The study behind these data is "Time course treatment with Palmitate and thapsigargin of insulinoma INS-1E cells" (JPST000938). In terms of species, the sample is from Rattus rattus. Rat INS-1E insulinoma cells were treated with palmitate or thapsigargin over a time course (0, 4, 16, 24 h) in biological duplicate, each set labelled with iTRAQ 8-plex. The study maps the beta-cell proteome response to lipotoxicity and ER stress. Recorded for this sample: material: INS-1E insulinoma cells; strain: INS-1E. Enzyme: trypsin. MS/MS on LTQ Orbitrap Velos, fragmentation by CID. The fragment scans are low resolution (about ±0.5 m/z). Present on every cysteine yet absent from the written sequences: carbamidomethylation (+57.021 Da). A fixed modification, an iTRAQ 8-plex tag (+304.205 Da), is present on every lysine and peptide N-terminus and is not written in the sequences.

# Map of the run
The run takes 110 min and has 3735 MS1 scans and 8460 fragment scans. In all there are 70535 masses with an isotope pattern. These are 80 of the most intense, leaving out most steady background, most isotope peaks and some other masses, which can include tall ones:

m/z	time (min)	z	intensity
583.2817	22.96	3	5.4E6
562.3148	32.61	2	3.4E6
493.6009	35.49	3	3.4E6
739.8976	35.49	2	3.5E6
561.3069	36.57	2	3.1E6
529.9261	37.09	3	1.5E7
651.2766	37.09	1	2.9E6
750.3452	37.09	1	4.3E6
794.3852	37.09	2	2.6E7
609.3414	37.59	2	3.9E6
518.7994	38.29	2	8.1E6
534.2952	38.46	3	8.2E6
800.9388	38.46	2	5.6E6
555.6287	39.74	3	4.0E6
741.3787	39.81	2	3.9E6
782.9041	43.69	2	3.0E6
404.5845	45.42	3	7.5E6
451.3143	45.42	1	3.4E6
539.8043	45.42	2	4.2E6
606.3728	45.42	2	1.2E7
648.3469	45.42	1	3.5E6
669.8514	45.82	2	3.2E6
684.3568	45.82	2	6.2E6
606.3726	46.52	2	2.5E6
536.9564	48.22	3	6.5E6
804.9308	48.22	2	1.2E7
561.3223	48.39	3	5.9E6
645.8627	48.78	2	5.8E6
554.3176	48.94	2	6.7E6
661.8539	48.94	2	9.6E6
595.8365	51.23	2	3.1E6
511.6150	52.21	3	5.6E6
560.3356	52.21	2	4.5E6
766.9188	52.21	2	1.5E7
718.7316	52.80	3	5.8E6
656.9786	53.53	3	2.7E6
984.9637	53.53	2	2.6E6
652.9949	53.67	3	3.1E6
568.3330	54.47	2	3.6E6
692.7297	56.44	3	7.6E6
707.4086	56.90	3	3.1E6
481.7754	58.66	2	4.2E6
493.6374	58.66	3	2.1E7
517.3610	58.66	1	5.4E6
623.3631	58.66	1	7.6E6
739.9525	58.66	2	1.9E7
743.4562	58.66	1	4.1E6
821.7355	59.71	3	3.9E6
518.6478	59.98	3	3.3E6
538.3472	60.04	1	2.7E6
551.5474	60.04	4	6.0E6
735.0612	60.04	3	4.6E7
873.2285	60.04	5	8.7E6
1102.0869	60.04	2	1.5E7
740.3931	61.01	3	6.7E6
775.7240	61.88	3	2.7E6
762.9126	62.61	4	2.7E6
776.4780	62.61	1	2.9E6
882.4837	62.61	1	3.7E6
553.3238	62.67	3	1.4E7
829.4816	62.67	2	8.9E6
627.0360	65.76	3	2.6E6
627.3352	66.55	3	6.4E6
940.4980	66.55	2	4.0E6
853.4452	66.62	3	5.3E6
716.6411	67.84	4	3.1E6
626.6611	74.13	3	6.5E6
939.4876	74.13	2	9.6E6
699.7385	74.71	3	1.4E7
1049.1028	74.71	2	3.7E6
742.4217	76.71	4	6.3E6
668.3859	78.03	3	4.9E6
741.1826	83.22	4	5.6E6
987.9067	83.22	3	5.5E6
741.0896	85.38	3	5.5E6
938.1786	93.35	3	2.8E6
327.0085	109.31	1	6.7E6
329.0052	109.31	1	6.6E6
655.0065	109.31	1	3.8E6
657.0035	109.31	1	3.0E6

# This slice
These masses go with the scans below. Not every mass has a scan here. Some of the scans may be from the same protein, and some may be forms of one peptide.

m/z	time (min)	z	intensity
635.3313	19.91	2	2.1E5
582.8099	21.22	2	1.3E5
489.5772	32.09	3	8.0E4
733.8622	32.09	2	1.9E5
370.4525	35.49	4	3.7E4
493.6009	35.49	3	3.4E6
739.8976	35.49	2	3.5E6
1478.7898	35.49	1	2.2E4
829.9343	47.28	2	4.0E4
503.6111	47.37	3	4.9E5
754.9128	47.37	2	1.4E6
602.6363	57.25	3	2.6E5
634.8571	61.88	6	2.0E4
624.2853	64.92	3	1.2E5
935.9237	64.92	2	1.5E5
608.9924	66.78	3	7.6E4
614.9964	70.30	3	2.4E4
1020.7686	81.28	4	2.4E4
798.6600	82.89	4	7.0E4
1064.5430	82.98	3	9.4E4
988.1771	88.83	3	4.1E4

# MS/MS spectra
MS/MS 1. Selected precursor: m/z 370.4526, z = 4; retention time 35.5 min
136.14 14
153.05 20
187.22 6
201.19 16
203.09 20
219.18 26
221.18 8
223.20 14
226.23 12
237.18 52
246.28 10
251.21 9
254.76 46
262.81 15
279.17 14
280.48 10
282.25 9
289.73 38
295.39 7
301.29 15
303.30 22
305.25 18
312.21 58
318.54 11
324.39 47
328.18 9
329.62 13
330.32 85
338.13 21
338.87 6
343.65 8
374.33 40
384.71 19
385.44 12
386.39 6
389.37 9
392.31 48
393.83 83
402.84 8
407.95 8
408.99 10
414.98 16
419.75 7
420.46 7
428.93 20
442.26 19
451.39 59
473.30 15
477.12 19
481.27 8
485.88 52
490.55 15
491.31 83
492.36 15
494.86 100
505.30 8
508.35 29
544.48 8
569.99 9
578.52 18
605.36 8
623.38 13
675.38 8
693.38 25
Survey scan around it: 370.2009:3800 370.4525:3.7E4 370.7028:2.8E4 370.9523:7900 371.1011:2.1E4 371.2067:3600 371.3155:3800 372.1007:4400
Fragment ions:
451.39  y1 +K
226.23  y1 2+
508.35  y2 +G
254.76  y2 2+
623.38  y3 +D
312.21  y3 2+
393.83  y4 2+ +Y
494.86  y6 2+ +SD
544.48  y7 2+ +V
392.31  b1 +S
491.31  b2 +V
693.38  b4 +SD
428.93  b5 2+ +Y
605.36  y3-H2O
473.30  b2-H2O
675.38  b4-H2O
419.75  b5-H2O 2+
136.14  immonium Y
492.36  b2 isotope
Proposed sequence: SVSDYDGK
Estimated confidence: 99%

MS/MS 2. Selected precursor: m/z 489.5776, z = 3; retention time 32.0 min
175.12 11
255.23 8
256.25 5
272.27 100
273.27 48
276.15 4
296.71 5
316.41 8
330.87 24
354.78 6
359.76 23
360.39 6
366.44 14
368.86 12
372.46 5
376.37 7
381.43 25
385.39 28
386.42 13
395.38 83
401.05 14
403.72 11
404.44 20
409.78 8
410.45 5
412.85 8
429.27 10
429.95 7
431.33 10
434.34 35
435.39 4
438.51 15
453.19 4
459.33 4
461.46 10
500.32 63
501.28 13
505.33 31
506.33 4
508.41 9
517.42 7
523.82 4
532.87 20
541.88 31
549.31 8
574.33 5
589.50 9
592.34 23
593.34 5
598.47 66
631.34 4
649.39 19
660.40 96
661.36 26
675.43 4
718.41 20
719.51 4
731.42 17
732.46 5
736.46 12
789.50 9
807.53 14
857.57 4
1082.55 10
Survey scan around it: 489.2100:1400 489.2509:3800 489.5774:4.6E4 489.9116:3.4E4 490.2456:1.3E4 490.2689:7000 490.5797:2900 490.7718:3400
Fragment ions:
175.12  y1 +R
272.27  y2 +P
385.39  y3 +L
500.32  y4 +D
660.40  y5 +C
330.87  y5 2+
731.42  y6 +A
366.44  y6 2+
409.78  y7 2+ +S
438.51  y8 2+ +G
517.42  y10 2+ +AS
434.34  b1 +E
505.33  b2 +A
592.34  b3 +S
649.39  b4 +G
736.46  b5 +S
368.86  b5 2+
807.53  b6 +A
404.44  b6 2+
1082.55  b8 +CD
541.88  b8 2+
598.47  b9 2+ +L
255.23  y2-NH3
429.27  y8-H2O 2+
508.41  y10-H2O 2+
574.33  b3-H2O
631.34  b4-H2O
718.41  b5-H2O
359.76  b5-H2O 2+
789.50  b6-H2O
395.38  b6-H2O 2+
532.87  b8-H2O 2+
589.50  b9-H2O 2+
435.39  b1 isotope
501.28  y4 isotope
506.33  b2 isotope
593.34  b3 isotope
661.36  y5 isotope
719.51  b5-H2O isotope
732.46  y6 isotope
Proposed sequence: EASGSACDLPR
Estimated confidence: 99%

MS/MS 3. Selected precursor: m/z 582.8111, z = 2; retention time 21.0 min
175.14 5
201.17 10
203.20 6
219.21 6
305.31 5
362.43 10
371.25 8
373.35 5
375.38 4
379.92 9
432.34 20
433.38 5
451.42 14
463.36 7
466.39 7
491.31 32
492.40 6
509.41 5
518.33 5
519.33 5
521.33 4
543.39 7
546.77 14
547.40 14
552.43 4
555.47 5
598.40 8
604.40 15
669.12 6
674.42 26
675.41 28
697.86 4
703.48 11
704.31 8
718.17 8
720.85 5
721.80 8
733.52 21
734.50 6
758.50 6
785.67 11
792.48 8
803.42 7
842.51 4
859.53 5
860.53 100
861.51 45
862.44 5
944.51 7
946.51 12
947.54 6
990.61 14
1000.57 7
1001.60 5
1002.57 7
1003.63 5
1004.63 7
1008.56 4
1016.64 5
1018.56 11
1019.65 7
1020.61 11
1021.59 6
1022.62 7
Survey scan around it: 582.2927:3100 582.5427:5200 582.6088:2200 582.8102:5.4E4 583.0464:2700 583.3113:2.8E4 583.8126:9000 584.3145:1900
Fragment ions:
175.14  y1 +R
432.34  y3 +QE
674.42  y5 +IE
803.42  y6 +E
362.43  b1 +G
491.31  b2 +E
604.40  b3 +I
733.52  b4 +E
990.61  b6 +QE
543.39  y4-H2O
463.36  a2
433.38  y3 isotope
492.40  b2 isotope
734.50  b4 isotope
Proposed sequence: GEIEQER
Estimated confidence: 75%
Other contenders: anything else (25%)

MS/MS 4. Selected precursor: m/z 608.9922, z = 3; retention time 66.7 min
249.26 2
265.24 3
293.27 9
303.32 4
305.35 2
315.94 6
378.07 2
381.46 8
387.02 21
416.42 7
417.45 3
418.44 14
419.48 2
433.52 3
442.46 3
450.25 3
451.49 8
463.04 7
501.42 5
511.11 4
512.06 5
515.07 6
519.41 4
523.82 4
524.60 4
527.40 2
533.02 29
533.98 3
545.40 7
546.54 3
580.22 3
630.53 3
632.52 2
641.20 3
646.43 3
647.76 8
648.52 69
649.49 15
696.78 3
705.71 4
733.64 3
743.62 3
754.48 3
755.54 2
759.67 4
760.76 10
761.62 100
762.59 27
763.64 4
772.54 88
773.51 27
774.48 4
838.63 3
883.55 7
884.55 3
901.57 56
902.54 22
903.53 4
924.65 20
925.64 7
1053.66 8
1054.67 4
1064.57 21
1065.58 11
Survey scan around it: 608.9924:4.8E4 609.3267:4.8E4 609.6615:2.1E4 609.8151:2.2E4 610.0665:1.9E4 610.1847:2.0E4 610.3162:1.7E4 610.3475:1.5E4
Fragment ions:
303.32  y2 +QR
416.42  y3 +I
545.40  y4 +E
632.52  y5 +S
772.54  y7 +GT(-18.01)
387.02  y7 2+
901.57  y8 +E
451.49  y8 2+
1064.57  y9 +Y
533.02  y9 2+
418.44  b1 +I
519.41  b2 +T
648.52  b3 +E
761.62  b4 +I
924.65  b5 +Y
1053.66  b6 +E
754.48  y7-H2O
883.55  y8-H2O
501.42  b2-H2O
630.53  b3-H2O
743.62  b4-H2O
417.45  y3 isotope
419.48  b1 isotope
546.54  y4 isotope
649.49  b3 isotope
762.59  b4 isotope
773.51  y7 isotope
902.54  y8 isotope
925.64  b5 isotope
1054.67  b6 isotope
1065.58  y9 isotope
Proposed sequence: ITEIYEGT(-18.01)SEIQR
Estimated confidence: 70%
Other contenders: ITEIYEGTS(-18.01)EIQR (10%); anything else (20%)
Positional isomers that this scan does not fully resolve.

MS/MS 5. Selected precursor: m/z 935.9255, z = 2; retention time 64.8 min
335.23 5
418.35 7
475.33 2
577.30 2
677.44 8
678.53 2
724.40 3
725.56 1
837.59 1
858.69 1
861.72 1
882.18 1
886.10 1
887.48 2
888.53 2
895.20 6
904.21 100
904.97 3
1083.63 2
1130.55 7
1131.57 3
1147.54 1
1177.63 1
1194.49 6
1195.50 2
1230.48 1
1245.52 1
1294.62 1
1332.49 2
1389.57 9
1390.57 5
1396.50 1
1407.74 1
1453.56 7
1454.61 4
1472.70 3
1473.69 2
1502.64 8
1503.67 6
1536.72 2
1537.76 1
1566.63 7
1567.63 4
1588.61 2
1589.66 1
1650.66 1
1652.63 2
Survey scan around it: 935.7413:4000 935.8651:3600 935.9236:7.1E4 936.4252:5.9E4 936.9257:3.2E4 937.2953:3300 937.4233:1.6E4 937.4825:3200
Fragment ions:
335.23  y2 +CR
577.30  y4 +LE
724.40  y5 +F
887.48  y6 +Y
1194.49  y8 +CM(+15.99)
1453.56  y11 +GSD
418.35  b1 +L
475.33  b2 +G
677.44  b4 +SD
1147.54  b7 +CM(+15.99)Y
1294.62  b8 +F
1407.74  b9 +L
1536.72  b10 +E
1130.55  b7-NH3
1389.57  b9-H2O
678.53  b4 isotope
725.56  y5 isotope
1131.57  b7-NH3 isotope
1195.50  y8 isotope
1390.57  b9-H2O isotope
1454.61  y11 isotope
1537.76  b10 isotope
Proposed sequence: LGSDCM(+15.99)YFLECR
Estimated confidence: 99%

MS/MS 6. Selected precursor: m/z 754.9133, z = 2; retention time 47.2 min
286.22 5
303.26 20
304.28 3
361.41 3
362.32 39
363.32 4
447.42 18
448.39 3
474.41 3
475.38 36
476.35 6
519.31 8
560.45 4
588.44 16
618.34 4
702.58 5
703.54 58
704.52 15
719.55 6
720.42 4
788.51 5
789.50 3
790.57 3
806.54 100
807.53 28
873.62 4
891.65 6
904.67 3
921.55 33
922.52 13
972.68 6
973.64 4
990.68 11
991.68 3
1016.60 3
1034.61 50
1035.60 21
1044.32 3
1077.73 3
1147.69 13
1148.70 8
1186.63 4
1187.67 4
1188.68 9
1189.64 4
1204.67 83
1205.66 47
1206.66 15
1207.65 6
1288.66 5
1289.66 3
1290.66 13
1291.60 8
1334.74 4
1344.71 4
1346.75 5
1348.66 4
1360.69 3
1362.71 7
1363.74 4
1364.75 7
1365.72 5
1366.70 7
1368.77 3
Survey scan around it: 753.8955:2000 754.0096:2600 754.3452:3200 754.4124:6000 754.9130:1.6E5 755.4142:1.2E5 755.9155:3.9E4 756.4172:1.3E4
Fragment ions:
303.26  y2 +QR
519.31  y4 +SE
618.34  y5 +V
719.55  y6 +T
806.54  y7 +S
921.55  y8 +D
1034.61  y9 +I
1147.69  y10 +I
362.32  b1 +G
475.38  b2 +I
588.44  b3 +I
703.54  b4 +D
790.57  b5 +S
891.65  b6 +T
990.68  b7 +V
1077.73  b8 +S
1334.74  b10 +EQ
286.22  y2-NH3
788.51  y7-H2O
1016.60  y9-H2O
873.62  b6-H2O
972.68  b7-H2O
1188.68  b9-H2O
447.42  a2
560.45  a3
363.32  b1 isotope
476.35  b2 isotope
704.52  b4 isotope
807.53  y7 isotope
922.52  y8 isotope
973.64  b7-H2O isotope
991.68  b7 isotope
1035.60  y9 isotope
1148.70  y10 isotope
1189.64  b9-H2O isotope
Proposed sequence: GIIDSTVSEQR
Estimated confidence: 99%

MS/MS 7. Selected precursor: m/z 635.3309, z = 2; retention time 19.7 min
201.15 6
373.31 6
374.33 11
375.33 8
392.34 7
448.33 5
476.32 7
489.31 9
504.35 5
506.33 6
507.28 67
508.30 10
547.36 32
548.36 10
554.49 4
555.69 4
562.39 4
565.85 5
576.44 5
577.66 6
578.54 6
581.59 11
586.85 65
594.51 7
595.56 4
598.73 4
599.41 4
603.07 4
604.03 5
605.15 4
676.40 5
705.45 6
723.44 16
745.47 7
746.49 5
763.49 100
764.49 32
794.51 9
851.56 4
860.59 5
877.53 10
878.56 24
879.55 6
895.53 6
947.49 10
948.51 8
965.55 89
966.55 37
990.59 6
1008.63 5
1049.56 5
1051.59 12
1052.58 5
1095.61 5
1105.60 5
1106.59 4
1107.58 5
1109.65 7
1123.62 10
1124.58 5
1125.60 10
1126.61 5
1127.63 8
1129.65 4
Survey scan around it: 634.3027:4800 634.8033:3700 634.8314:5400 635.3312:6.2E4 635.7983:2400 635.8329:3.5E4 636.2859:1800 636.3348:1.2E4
Fragment ions:
375.33  y3 +ISR
476.32  y4 +T
547.36  y5 +A
676.40  y6 +E
763.49  y7 +S
878.56  y8 +D
392.34  b1 +S
507.28  b2 +D
594.51  b3 +S
723.44  b4 +E
794.51  b5 +A
895.53  b6 +T
1008.63  b7 +I
1095.61  b8 +S
745.47  y7-H2O
860.59  y8-H2O
489.31  b2-H2O
576.44  b3-H2O
705.45  b4-H2O
877.53  b6-H2O
990.59  b7-H2O
508.30  b2 isotope
548.36  y5 isotope
764.49  y7 isotope
879.55  y8 isotope
Proposed sequence: SDSEATISR
Estimated confidence: 99%

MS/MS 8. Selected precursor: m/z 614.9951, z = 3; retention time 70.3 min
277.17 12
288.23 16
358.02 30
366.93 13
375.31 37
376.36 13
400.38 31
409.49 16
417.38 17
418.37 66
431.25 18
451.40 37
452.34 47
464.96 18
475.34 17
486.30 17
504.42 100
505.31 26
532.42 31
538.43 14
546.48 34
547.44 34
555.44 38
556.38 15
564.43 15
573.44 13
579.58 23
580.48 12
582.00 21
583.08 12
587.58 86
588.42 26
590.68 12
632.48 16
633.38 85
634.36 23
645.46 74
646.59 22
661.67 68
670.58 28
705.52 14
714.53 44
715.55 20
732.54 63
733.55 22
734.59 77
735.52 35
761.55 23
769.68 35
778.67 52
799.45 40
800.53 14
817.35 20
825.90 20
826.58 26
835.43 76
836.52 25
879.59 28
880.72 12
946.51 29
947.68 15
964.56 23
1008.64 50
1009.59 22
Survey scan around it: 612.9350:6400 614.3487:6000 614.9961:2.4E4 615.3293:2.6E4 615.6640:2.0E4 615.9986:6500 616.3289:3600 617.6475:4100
Fragment ions:
288.23  y2 +LR
375.31  y3 +S
633.38  y5 +EE
964.56  y8 +ETT
475.34  b2 +IG
532.42  b3 +G
645.46  b4 +L
732.54  b5 +S
879.59  b6 +F
1008.64  b7 +E
555.44  b8 2+ +T
670.58  b10 2+ +TE
778.67  b12 2+ +ES
486.30  y4-H2O
714.53  b5-H2O
546.48  b8-H2O 2+
661.67  b10-H2O 2+
769.68  b12-H2O 2+
418.37  b1 or y7 2+
504.42  y4 or a3
835.43  y7 or b13 2+
376.36  y3 isotope
634.36  y5 isotope
646.59  b4 isotope
715.55  b5-H2O isotope
733.55  b5 isotope
880.72  b6 isotope
1009.59  b7 isotope
Proposed sequence: IGGLSFETTEESLR
Estimated confidence: 99%

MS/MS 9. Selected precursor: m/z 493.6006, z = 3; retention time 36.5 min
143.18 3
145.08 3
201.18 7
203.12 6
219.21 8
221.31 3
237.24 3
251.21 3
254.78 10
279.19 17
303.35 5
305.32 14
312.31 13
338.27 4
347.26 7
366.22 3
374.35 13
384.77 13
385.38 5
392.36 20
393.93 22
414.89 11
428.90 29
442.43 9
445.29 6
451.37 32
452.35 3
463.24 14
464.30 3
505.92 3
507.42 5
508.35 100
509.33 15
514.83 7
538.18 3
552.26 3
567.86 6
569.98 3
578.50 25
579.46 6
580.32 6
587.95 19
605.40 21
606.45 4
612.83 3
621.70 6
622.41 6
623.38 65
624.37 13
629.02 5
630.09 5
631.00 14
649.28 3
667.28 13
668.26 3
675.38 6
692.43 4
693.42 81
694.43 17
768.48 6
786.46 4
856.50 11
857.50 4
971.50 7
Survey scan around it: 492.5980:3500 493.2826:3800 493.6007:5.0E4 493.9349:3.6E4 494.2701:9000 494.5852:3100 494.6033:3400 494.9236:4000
The same neutral mass as scan 1, in a different charge state. Shared peaks include that scan's b4, b5 2+, y1, y2, y2 2+, y3, y3 2+ and y4 2+.
Fragment ions:
451.37  y1 +K
508.35  y2 +G
254.78  y2 2+
623.38  y3 +D
312.31  y3 2+
786.46  y4 +Y
393.93  y4 2+
392.36  b1 +S
578.50  b3 +VS
693.42  b4 +D
347.26  b4 2+
856.50  b5 +Y
428.90  b5 2+
971.50  b6 +D
514.83  b7 2+ +G
605.40  y3-H2O
768.48  y4-H2O
384.77  y4-H2O 2+
442.43  y5-H2O 2+
675.38  b4-H2O
338.27  b4-H2O 2+
452.35  y1 isotope
509.33  y2 isotope
579.46  b3 isotope
624.37  y3 isotope
694.43  b4 isotope
857.50  b5 isotope
Proposed sequence: SVSDYDGK
Estimated confidence: 99%

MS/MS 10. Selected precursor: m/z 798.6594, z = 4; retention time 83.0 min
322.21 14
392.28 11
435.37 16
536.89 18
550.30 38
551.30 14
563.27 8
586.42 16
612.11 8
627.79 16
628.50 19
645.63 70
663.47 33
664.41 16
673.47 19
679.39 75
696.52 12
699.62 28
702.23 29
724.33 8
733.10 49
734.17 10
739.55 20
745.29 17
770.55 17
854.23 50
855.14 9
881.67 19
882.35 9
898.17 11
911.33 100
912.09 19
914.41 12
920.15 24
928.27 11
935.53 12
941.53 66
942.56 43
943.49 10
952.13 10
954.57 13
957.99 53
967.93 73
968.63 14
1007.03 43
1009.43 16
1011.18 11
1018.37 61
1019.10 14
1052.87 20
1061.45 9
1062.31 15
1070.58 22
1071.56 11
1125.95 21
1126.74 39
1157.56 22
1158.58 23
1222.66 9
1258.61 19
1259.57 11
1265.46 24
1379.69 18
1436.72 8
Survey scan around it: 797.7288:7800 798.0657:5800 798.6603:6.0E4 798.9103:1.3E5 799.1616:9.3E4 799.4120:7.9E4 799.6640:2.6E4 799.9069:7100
Fragment ions:
322.21  y2 +FR
435.37  y3 +L
550.30  y4 +D
663.47  y5 +L
941.53  y7 +YD
1070.58  y8 +E
1157.56  y9 +S
1258.61  y10 +T
563.27  b7 2+
627.79  b8 2+ +E
733.10  b10 2+ +PL
854.23  b12 2+ +LE
911.33  b13 2+ +N
967.93  b14 2+ +L
1018.37  b15 2+ +T
1265.46  b19 2+
679.39  b3-H2O
551.30  y4 isotope
664.41  y5 isotope
942.56  y7 isotope
1071.56  y8 isotope
1259.57  y10 isotope
Proposed sequence: QTYGNTREPLLENLTSEYDLDLFR
Estimated confidence: 99%

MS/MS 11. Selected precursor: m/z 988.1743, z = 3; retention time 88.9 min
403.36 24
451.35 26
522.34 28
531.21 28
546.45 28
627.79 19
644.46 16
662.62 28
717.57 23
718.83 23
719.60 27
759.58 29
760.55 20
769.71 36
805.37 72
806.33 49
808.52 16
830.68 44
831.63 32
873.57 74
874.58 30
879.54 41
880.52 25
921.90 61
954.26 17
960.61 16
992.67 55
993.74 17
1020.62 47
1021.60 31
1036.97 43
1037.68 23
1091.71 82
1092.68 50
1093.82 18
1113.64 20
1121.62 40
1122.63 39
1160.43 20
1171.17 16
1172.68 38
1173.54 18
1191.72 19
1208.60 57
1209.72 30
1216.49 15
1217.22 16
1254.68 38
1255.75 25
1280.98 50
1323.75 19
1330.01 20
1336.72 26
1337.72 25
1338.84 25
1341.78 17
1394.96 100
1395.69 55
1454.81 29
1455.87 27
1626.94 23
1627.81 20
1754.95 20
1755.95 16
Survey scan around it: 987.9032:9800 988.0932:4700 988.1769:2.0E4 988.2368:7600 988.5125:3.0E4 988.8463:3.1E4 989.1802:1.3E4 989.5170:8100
Fragment ions:
403.36  y3 +DLR
531.21  y4 +Q
644.46  y5 +L
759.58  y6 +D
873.57  y7 +N
1020.62  y8 +F
1121.62  y9 +T
1208.60  y10 +S
1336.72  y11 +Q
808.52  b5
879.54  b6 +A
992.67  b7 +L
1091.71  b8 +V
546.45  b8 2+
1254.68  b9 +Y
1341.78  b10 +S
1454.81  b11 +I
1626.94  b13 +TA
1754.95  b14 +Q
921.90  b15 2+ +S
1160.43  b19 2+
1280.98  b21 2+ +LQ
1394.96  b23 2+ +DL
1191.72  y10-NH3
1171.17  y21-H2O 2+
1323.75  b10-H2O
769.71  b12-H2O 2+
874.58  y7 isotope
880.52  b6 isotope
993.74  b7 isotope
1021.60  y8 isotope
1092.68  b8 isotope
1209.72  y10 isotope
1255.75  b9 isotope
1337.72  y11 isotope
1455.87  b11 isotope
1627.81  b13 isotope
1755.95  b14 isotope
Proposed sequence: NGQGFALVYSITAQSTFNDLQDLR
Estimated confidence: 99%

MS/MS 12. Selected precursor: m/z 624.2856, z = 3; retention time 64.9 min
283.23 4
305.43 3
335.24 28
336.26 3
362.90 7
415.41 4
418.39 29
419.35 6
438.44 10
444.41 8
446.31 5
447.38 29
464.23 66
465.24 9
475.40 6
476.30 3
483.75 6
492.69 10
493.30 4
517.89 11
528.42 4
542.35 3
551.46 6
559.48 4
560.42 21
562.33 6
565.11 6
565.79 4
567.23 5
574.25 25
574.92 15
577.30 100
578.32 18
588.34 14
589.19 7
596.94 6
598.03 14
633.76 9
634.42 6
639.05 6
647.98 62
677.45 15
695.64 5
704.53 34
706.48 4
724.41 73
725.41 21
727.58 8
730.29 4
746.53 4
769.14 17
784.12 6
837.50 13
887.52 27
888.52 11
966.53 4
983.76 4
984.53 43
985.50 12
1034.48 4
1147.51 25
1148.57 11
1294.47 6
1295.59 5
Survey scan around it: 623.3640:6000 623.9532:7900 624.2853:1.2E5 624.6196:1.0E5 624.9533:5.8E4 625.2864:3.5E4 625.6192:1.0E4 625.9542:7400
Same neutral mass as scan 5, at another charge and at about the same time. Recurring here: scan 5's b1, b2, b4, b7, y2, y4, y5 and y6.
Fragment ions:
335.24  y2 +CR
464.23  y3 +E
577.30  y4 +L
724.41  y5 +F
362.90  y5 2+
887.52  y6 +Y
444.41  y6 2+
1034.48  y7 +M(+15.99)
517.89  y7 2+
598.03  y8 2+ +C
727.58  y11 2+ +GSD
418.39  b1 +L
475.40  b2 +G
562.33  b3 +S
677.45  b4 +D
837.50  b5 +C
984.53  b6 +M(+15.99)
492.69  b6 2+
1147.51  b7 +Y
574.25  b7 2+
647.98  b8 2+ +F
704.53  b9 2+ +L
769.14  b10 2+ +E
446.31  y3-H2O
560.42  y4-NH3
706.48  y5-H2O
966.53  b6-H2O
483.75  b6-H2O 2+
639.05  b8-H2O 2+
447.38  a2
419.35  b1 isotope
465.24  y3 isotope
578.32  y4 isotope
725.41  y5 isotope
888.52  y6 isotope
985.50  b6 isotope
1148.57  b7 isotope
Proposed sequence: LGSDCM(+15.99)YFLECR
Estimated confidence: 99%

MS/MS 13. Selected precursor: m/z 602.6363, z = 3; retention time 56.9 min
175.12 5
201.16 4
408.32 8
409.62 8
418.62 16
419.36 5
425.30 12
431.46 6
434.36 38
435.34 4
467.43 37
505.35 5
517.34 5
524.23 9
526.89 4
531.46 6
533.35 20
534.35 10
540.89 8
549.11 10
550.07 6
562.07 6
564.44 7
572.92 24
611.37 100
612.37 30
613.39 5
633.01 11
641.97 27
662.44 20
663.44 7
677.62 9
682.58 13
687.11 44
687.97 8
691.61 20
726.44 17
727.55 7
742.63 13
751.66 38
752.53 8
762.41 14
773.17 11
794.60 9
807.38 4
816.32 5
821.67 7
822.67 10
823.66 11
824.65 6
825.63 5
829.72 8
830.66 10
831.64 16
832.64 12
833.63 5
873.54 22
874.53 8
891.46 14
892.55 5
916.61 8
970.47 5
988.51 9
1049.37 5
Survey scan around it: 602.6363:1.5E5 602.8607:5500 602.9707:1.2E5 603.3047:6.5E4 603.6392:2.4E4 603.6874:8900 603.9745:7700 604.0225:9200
Fragment ions:
175.12  y1 +R
425.30  y3 +YS
524.23  y4 +V
611.37  y5 +S
726.44  y6 +D
873.54  y7 +F
988.51  y8 +D
572.92  y9 2+ +R
687.11  y11 2+ +VE
434.36  b1 +E
533.35  b2 +V
662.44  b3 +E
467.43  b5 2+ +RD
540.89  b6 2+ +F
641.97  b8 2+ +DS
691.61  b9 2+ +V
773.17  b10 2+ +Y
408.32  y3-NH3
970.47  y8-H2O
916.61  b5-NH3
633.01  b8-H2O 2+
682.58  b9-H2O 2+
505.35  a2
435.34  b1 isotope
612.37  y5 isotope
663.44  b3 isotope
727.55  y6 isotope
874.53  y7 isotope
Proposed sequence: EVERDFDSVYSR
Estimated confidence: 99%

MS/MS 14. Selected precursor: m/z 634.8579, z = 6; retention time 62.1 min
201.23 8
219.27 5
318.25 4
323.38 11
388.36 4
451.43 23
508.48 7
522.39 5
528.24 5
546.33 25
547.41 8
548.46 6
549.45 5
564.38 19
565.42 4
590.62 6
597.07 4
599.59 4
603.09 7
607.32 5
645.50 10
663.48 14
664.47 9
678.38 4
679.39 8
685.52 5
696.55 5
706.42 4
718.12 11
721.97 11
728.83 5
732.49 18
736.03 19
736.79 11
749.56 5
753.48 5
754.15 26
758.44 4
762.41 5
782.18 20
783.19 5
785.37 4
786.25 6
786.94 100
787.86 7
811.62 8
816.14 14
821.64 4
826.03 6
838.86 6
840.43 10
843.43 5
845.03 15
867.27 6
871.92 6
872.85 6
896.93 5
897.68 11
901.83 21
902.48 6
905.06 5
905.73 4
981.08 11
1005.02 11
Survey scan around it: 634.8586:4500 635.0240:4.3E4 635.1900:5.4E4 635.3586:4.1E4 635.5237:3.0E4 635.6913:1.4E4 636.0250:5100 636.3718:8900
Fragment ions: none made
Proposed sequence: no reliable match

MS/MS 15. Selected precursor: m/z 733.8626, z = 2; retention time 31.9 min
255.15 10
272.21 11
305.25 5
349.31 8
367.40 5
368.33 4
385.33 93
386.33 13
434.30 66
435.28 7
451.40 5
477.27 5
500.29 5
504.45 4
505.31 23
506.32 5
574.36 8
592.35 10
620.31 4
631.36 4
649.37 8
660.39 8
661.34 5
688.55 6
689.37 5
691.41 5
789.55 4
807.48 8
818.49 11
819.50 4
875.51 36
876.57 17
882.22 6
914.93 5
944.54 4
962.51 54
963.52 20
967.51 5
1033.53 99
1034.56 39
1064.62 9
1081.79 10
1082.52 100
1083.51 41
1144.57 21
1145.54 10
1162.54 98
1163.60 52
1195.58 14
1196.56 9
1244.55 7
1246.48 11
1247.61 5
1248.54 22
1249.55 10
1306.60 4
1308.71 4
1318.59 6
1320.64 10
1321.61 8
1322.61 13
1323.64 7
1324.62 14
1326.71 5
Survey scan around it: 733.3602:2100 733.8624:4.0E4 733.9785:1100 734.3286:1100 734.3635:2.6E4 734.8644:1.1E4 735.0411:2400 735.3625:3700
The same neutral mass as scan 2, at another charge and at about the same time. Recurring here: scan 2's b3, b4, b6, b8, y2, y3, y4 and y5.
Fragment ions:
272.21  y2 +PR
385.33  y3 +L
500.29  y4 +D
660.39  y5 +C
818.49  y7 +SA
875.51  y8 +G
962.51  y9 +S
1033.53  y10 +A
434.30  b1 +E
505.31  b2 +A
592.35  b3 +S
649.37  b4 +G
807.48  b6 +SA
967.51  b7 +C
1082.52  b8 +D
1195.58  b9 +L
255.15  y2-NH3
944.54  y9-H2O
574.36  b3-H2O
631.36  b4-H2O
789.55  b6-H2O
1064.62  b8-H2O
477.27  a2
386.33  y3 isotope
435.28  b1 isotope
506.32  b2 isotope
819.50  y7 isotope
876.57  y8 isotope
963.52  y9 isotope
1034.56  y10 isotope
1083.51  b8 isotope
1196.56  b9 isotope
Proposed sequence: EASGSACDLPR
Estimated confidence: 99%

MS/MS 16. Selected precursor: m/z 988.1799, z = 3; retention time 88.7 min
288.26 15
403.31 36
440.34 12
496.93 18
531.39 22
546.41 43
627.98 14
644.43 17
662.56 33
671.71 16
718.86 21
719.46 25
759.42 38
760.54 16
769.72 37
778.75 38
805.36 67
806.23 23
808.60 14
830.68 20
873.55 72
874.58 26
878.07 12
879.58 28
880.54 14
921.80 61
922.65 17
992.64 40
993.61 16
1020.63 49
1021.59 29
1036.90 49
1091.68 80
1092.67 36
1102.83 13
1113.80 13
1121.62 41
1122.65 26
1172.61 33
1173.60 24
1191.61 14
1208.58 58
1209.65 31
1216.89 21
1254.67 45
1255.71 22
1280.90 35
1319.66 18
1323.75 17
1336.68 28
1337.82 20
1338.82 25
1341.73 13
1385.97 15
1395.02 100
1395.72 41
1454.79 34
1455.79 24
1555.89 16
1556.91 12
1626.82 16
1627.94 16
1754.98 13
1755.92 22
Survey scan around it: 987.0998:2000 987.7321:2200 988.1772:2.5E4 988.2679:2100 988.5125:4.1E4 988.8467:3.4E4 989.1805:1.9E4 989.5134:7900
The same precursor as scan 11 and at about the same time. Shared peaks include scan 11's y4, y5, y6, y7, y8, y9, y10 and y11.
Fragment ions:
288.26  y2 +LR
403.31  y3 +D
531.39  y4 +Q
644.43  y5 +L
759.42  y6 +D
873.55  y7 +N
1020.63  y8 +F
1121.62  y9 +T
1208.58  y10 +S
1336.68  y11 +Q
808.60  b5
879.58  b6 +A
440.34  b6 2+
992.64  b7 +L
496.93  b7 2+
1091.68  b8 +V
546.41  b8 2+
1254.67  b9 +Y
627.98  b9 2+
1341.73  b10 +S
1454.79  b11 +I
1555.89  b12 +T
778.75  b12 2+
1626.82  b13 +A
1754.98  b14 +Q
878.07  b14 2+
921.80  b15 2+ +S
1102.83  b18 2+ +TFN
1216.89  b20 2+ +DL
1280.90  b21 2+ +Q
1395.02  b23 2+ +DL
1191.61  y10-NH3
1319.66  y11-NH3
1323.75  b10-H2O
769.72  b12-H2O 2+
1036.90  b17-H2O 2+
1385.97  b23-H2O 2+
760.54  y6 isotope
874.58  y7 isotope
880.54  b6 isotope
993.61  b7 isotope
1021.59  y8 isotope
1092.67  b8 isotope
1122.65  y9 isotope
1209.65  y10 isotope
1255.71  b9 isotope
1337.82  y11 isotope
1455.79  b11 isotope
1556.91  b12 isotope
1627.94  b13 isotope
Proposed sequence: NGQGFALVYSITAQSTFNDLQDLR
Estimated confidence: 99%

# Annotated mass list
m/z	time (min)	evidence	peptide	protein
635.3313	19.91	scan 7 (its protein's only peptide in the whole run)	SDSEATISR	Cep170 (rests on one peptide)
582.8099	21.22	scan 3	GEIEQER (uncertain)	Atp2b1 (or a close relative), if the peptide is right
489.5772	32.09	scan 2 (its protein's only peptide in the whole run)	EASGSACDLPR	Ado (rests on one peptide)
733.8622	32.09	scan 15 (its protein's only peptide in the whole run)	EASGSACDLPR	Ado (rests on one peptide)
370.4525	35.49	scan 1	SVSDYDGK	P4hb
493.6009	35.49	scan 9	SVSDYDGK	P4hb
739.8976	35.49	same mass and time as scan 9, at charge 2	SVSDYDGK	P4hb
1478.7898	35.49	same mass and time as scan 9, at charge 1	SVSDYDGK	P4hb
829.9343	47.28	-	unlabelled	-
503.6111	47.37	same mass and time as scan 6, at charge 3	GIIDSTVSEQR	Atp2b1
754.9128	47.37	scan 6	GIIDSTVSEQR	Atp2b1
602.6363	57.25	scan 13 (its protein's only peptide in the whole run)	EVERDFDSVYSR	Sgsm3 (rests on one peptide)
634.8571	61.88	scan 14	unlabelled	-
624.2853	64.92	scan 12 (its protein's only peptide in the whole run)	LGSDCM(+15.99)YFLECR	Rnf14 (rests on one peptide)
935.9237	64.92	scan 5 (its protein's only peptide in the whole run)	LGSDCM(+15.99)YFLECR	Rnf14 (rests on one peptide)
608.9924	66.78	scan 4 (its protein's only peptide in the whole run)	ITEIYEGT(-18.01)SEIQR (uncertain)	Acads, if the peptide is right (rests on one peptide)
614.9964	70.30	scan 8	IGGLSFETTEESLR	Hnrnpa2b1
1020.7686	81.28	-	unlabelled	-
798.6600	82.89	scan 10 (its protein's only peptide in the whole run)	QTYGNTREPLLENLTSEYDLDLFR	Kat7 (rests on one peptide)
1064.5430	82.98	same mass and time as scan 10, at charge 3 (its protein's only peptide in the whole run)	QTYGNTREPLLENLTSEYDLDLFR	Kat7 (rests on one peptide)
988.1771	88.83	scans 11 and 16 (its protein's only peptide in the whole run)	NGQGFALVYSITAQSTFNDLQDLR	Rap1a (or a close relative) (rests on one peptide)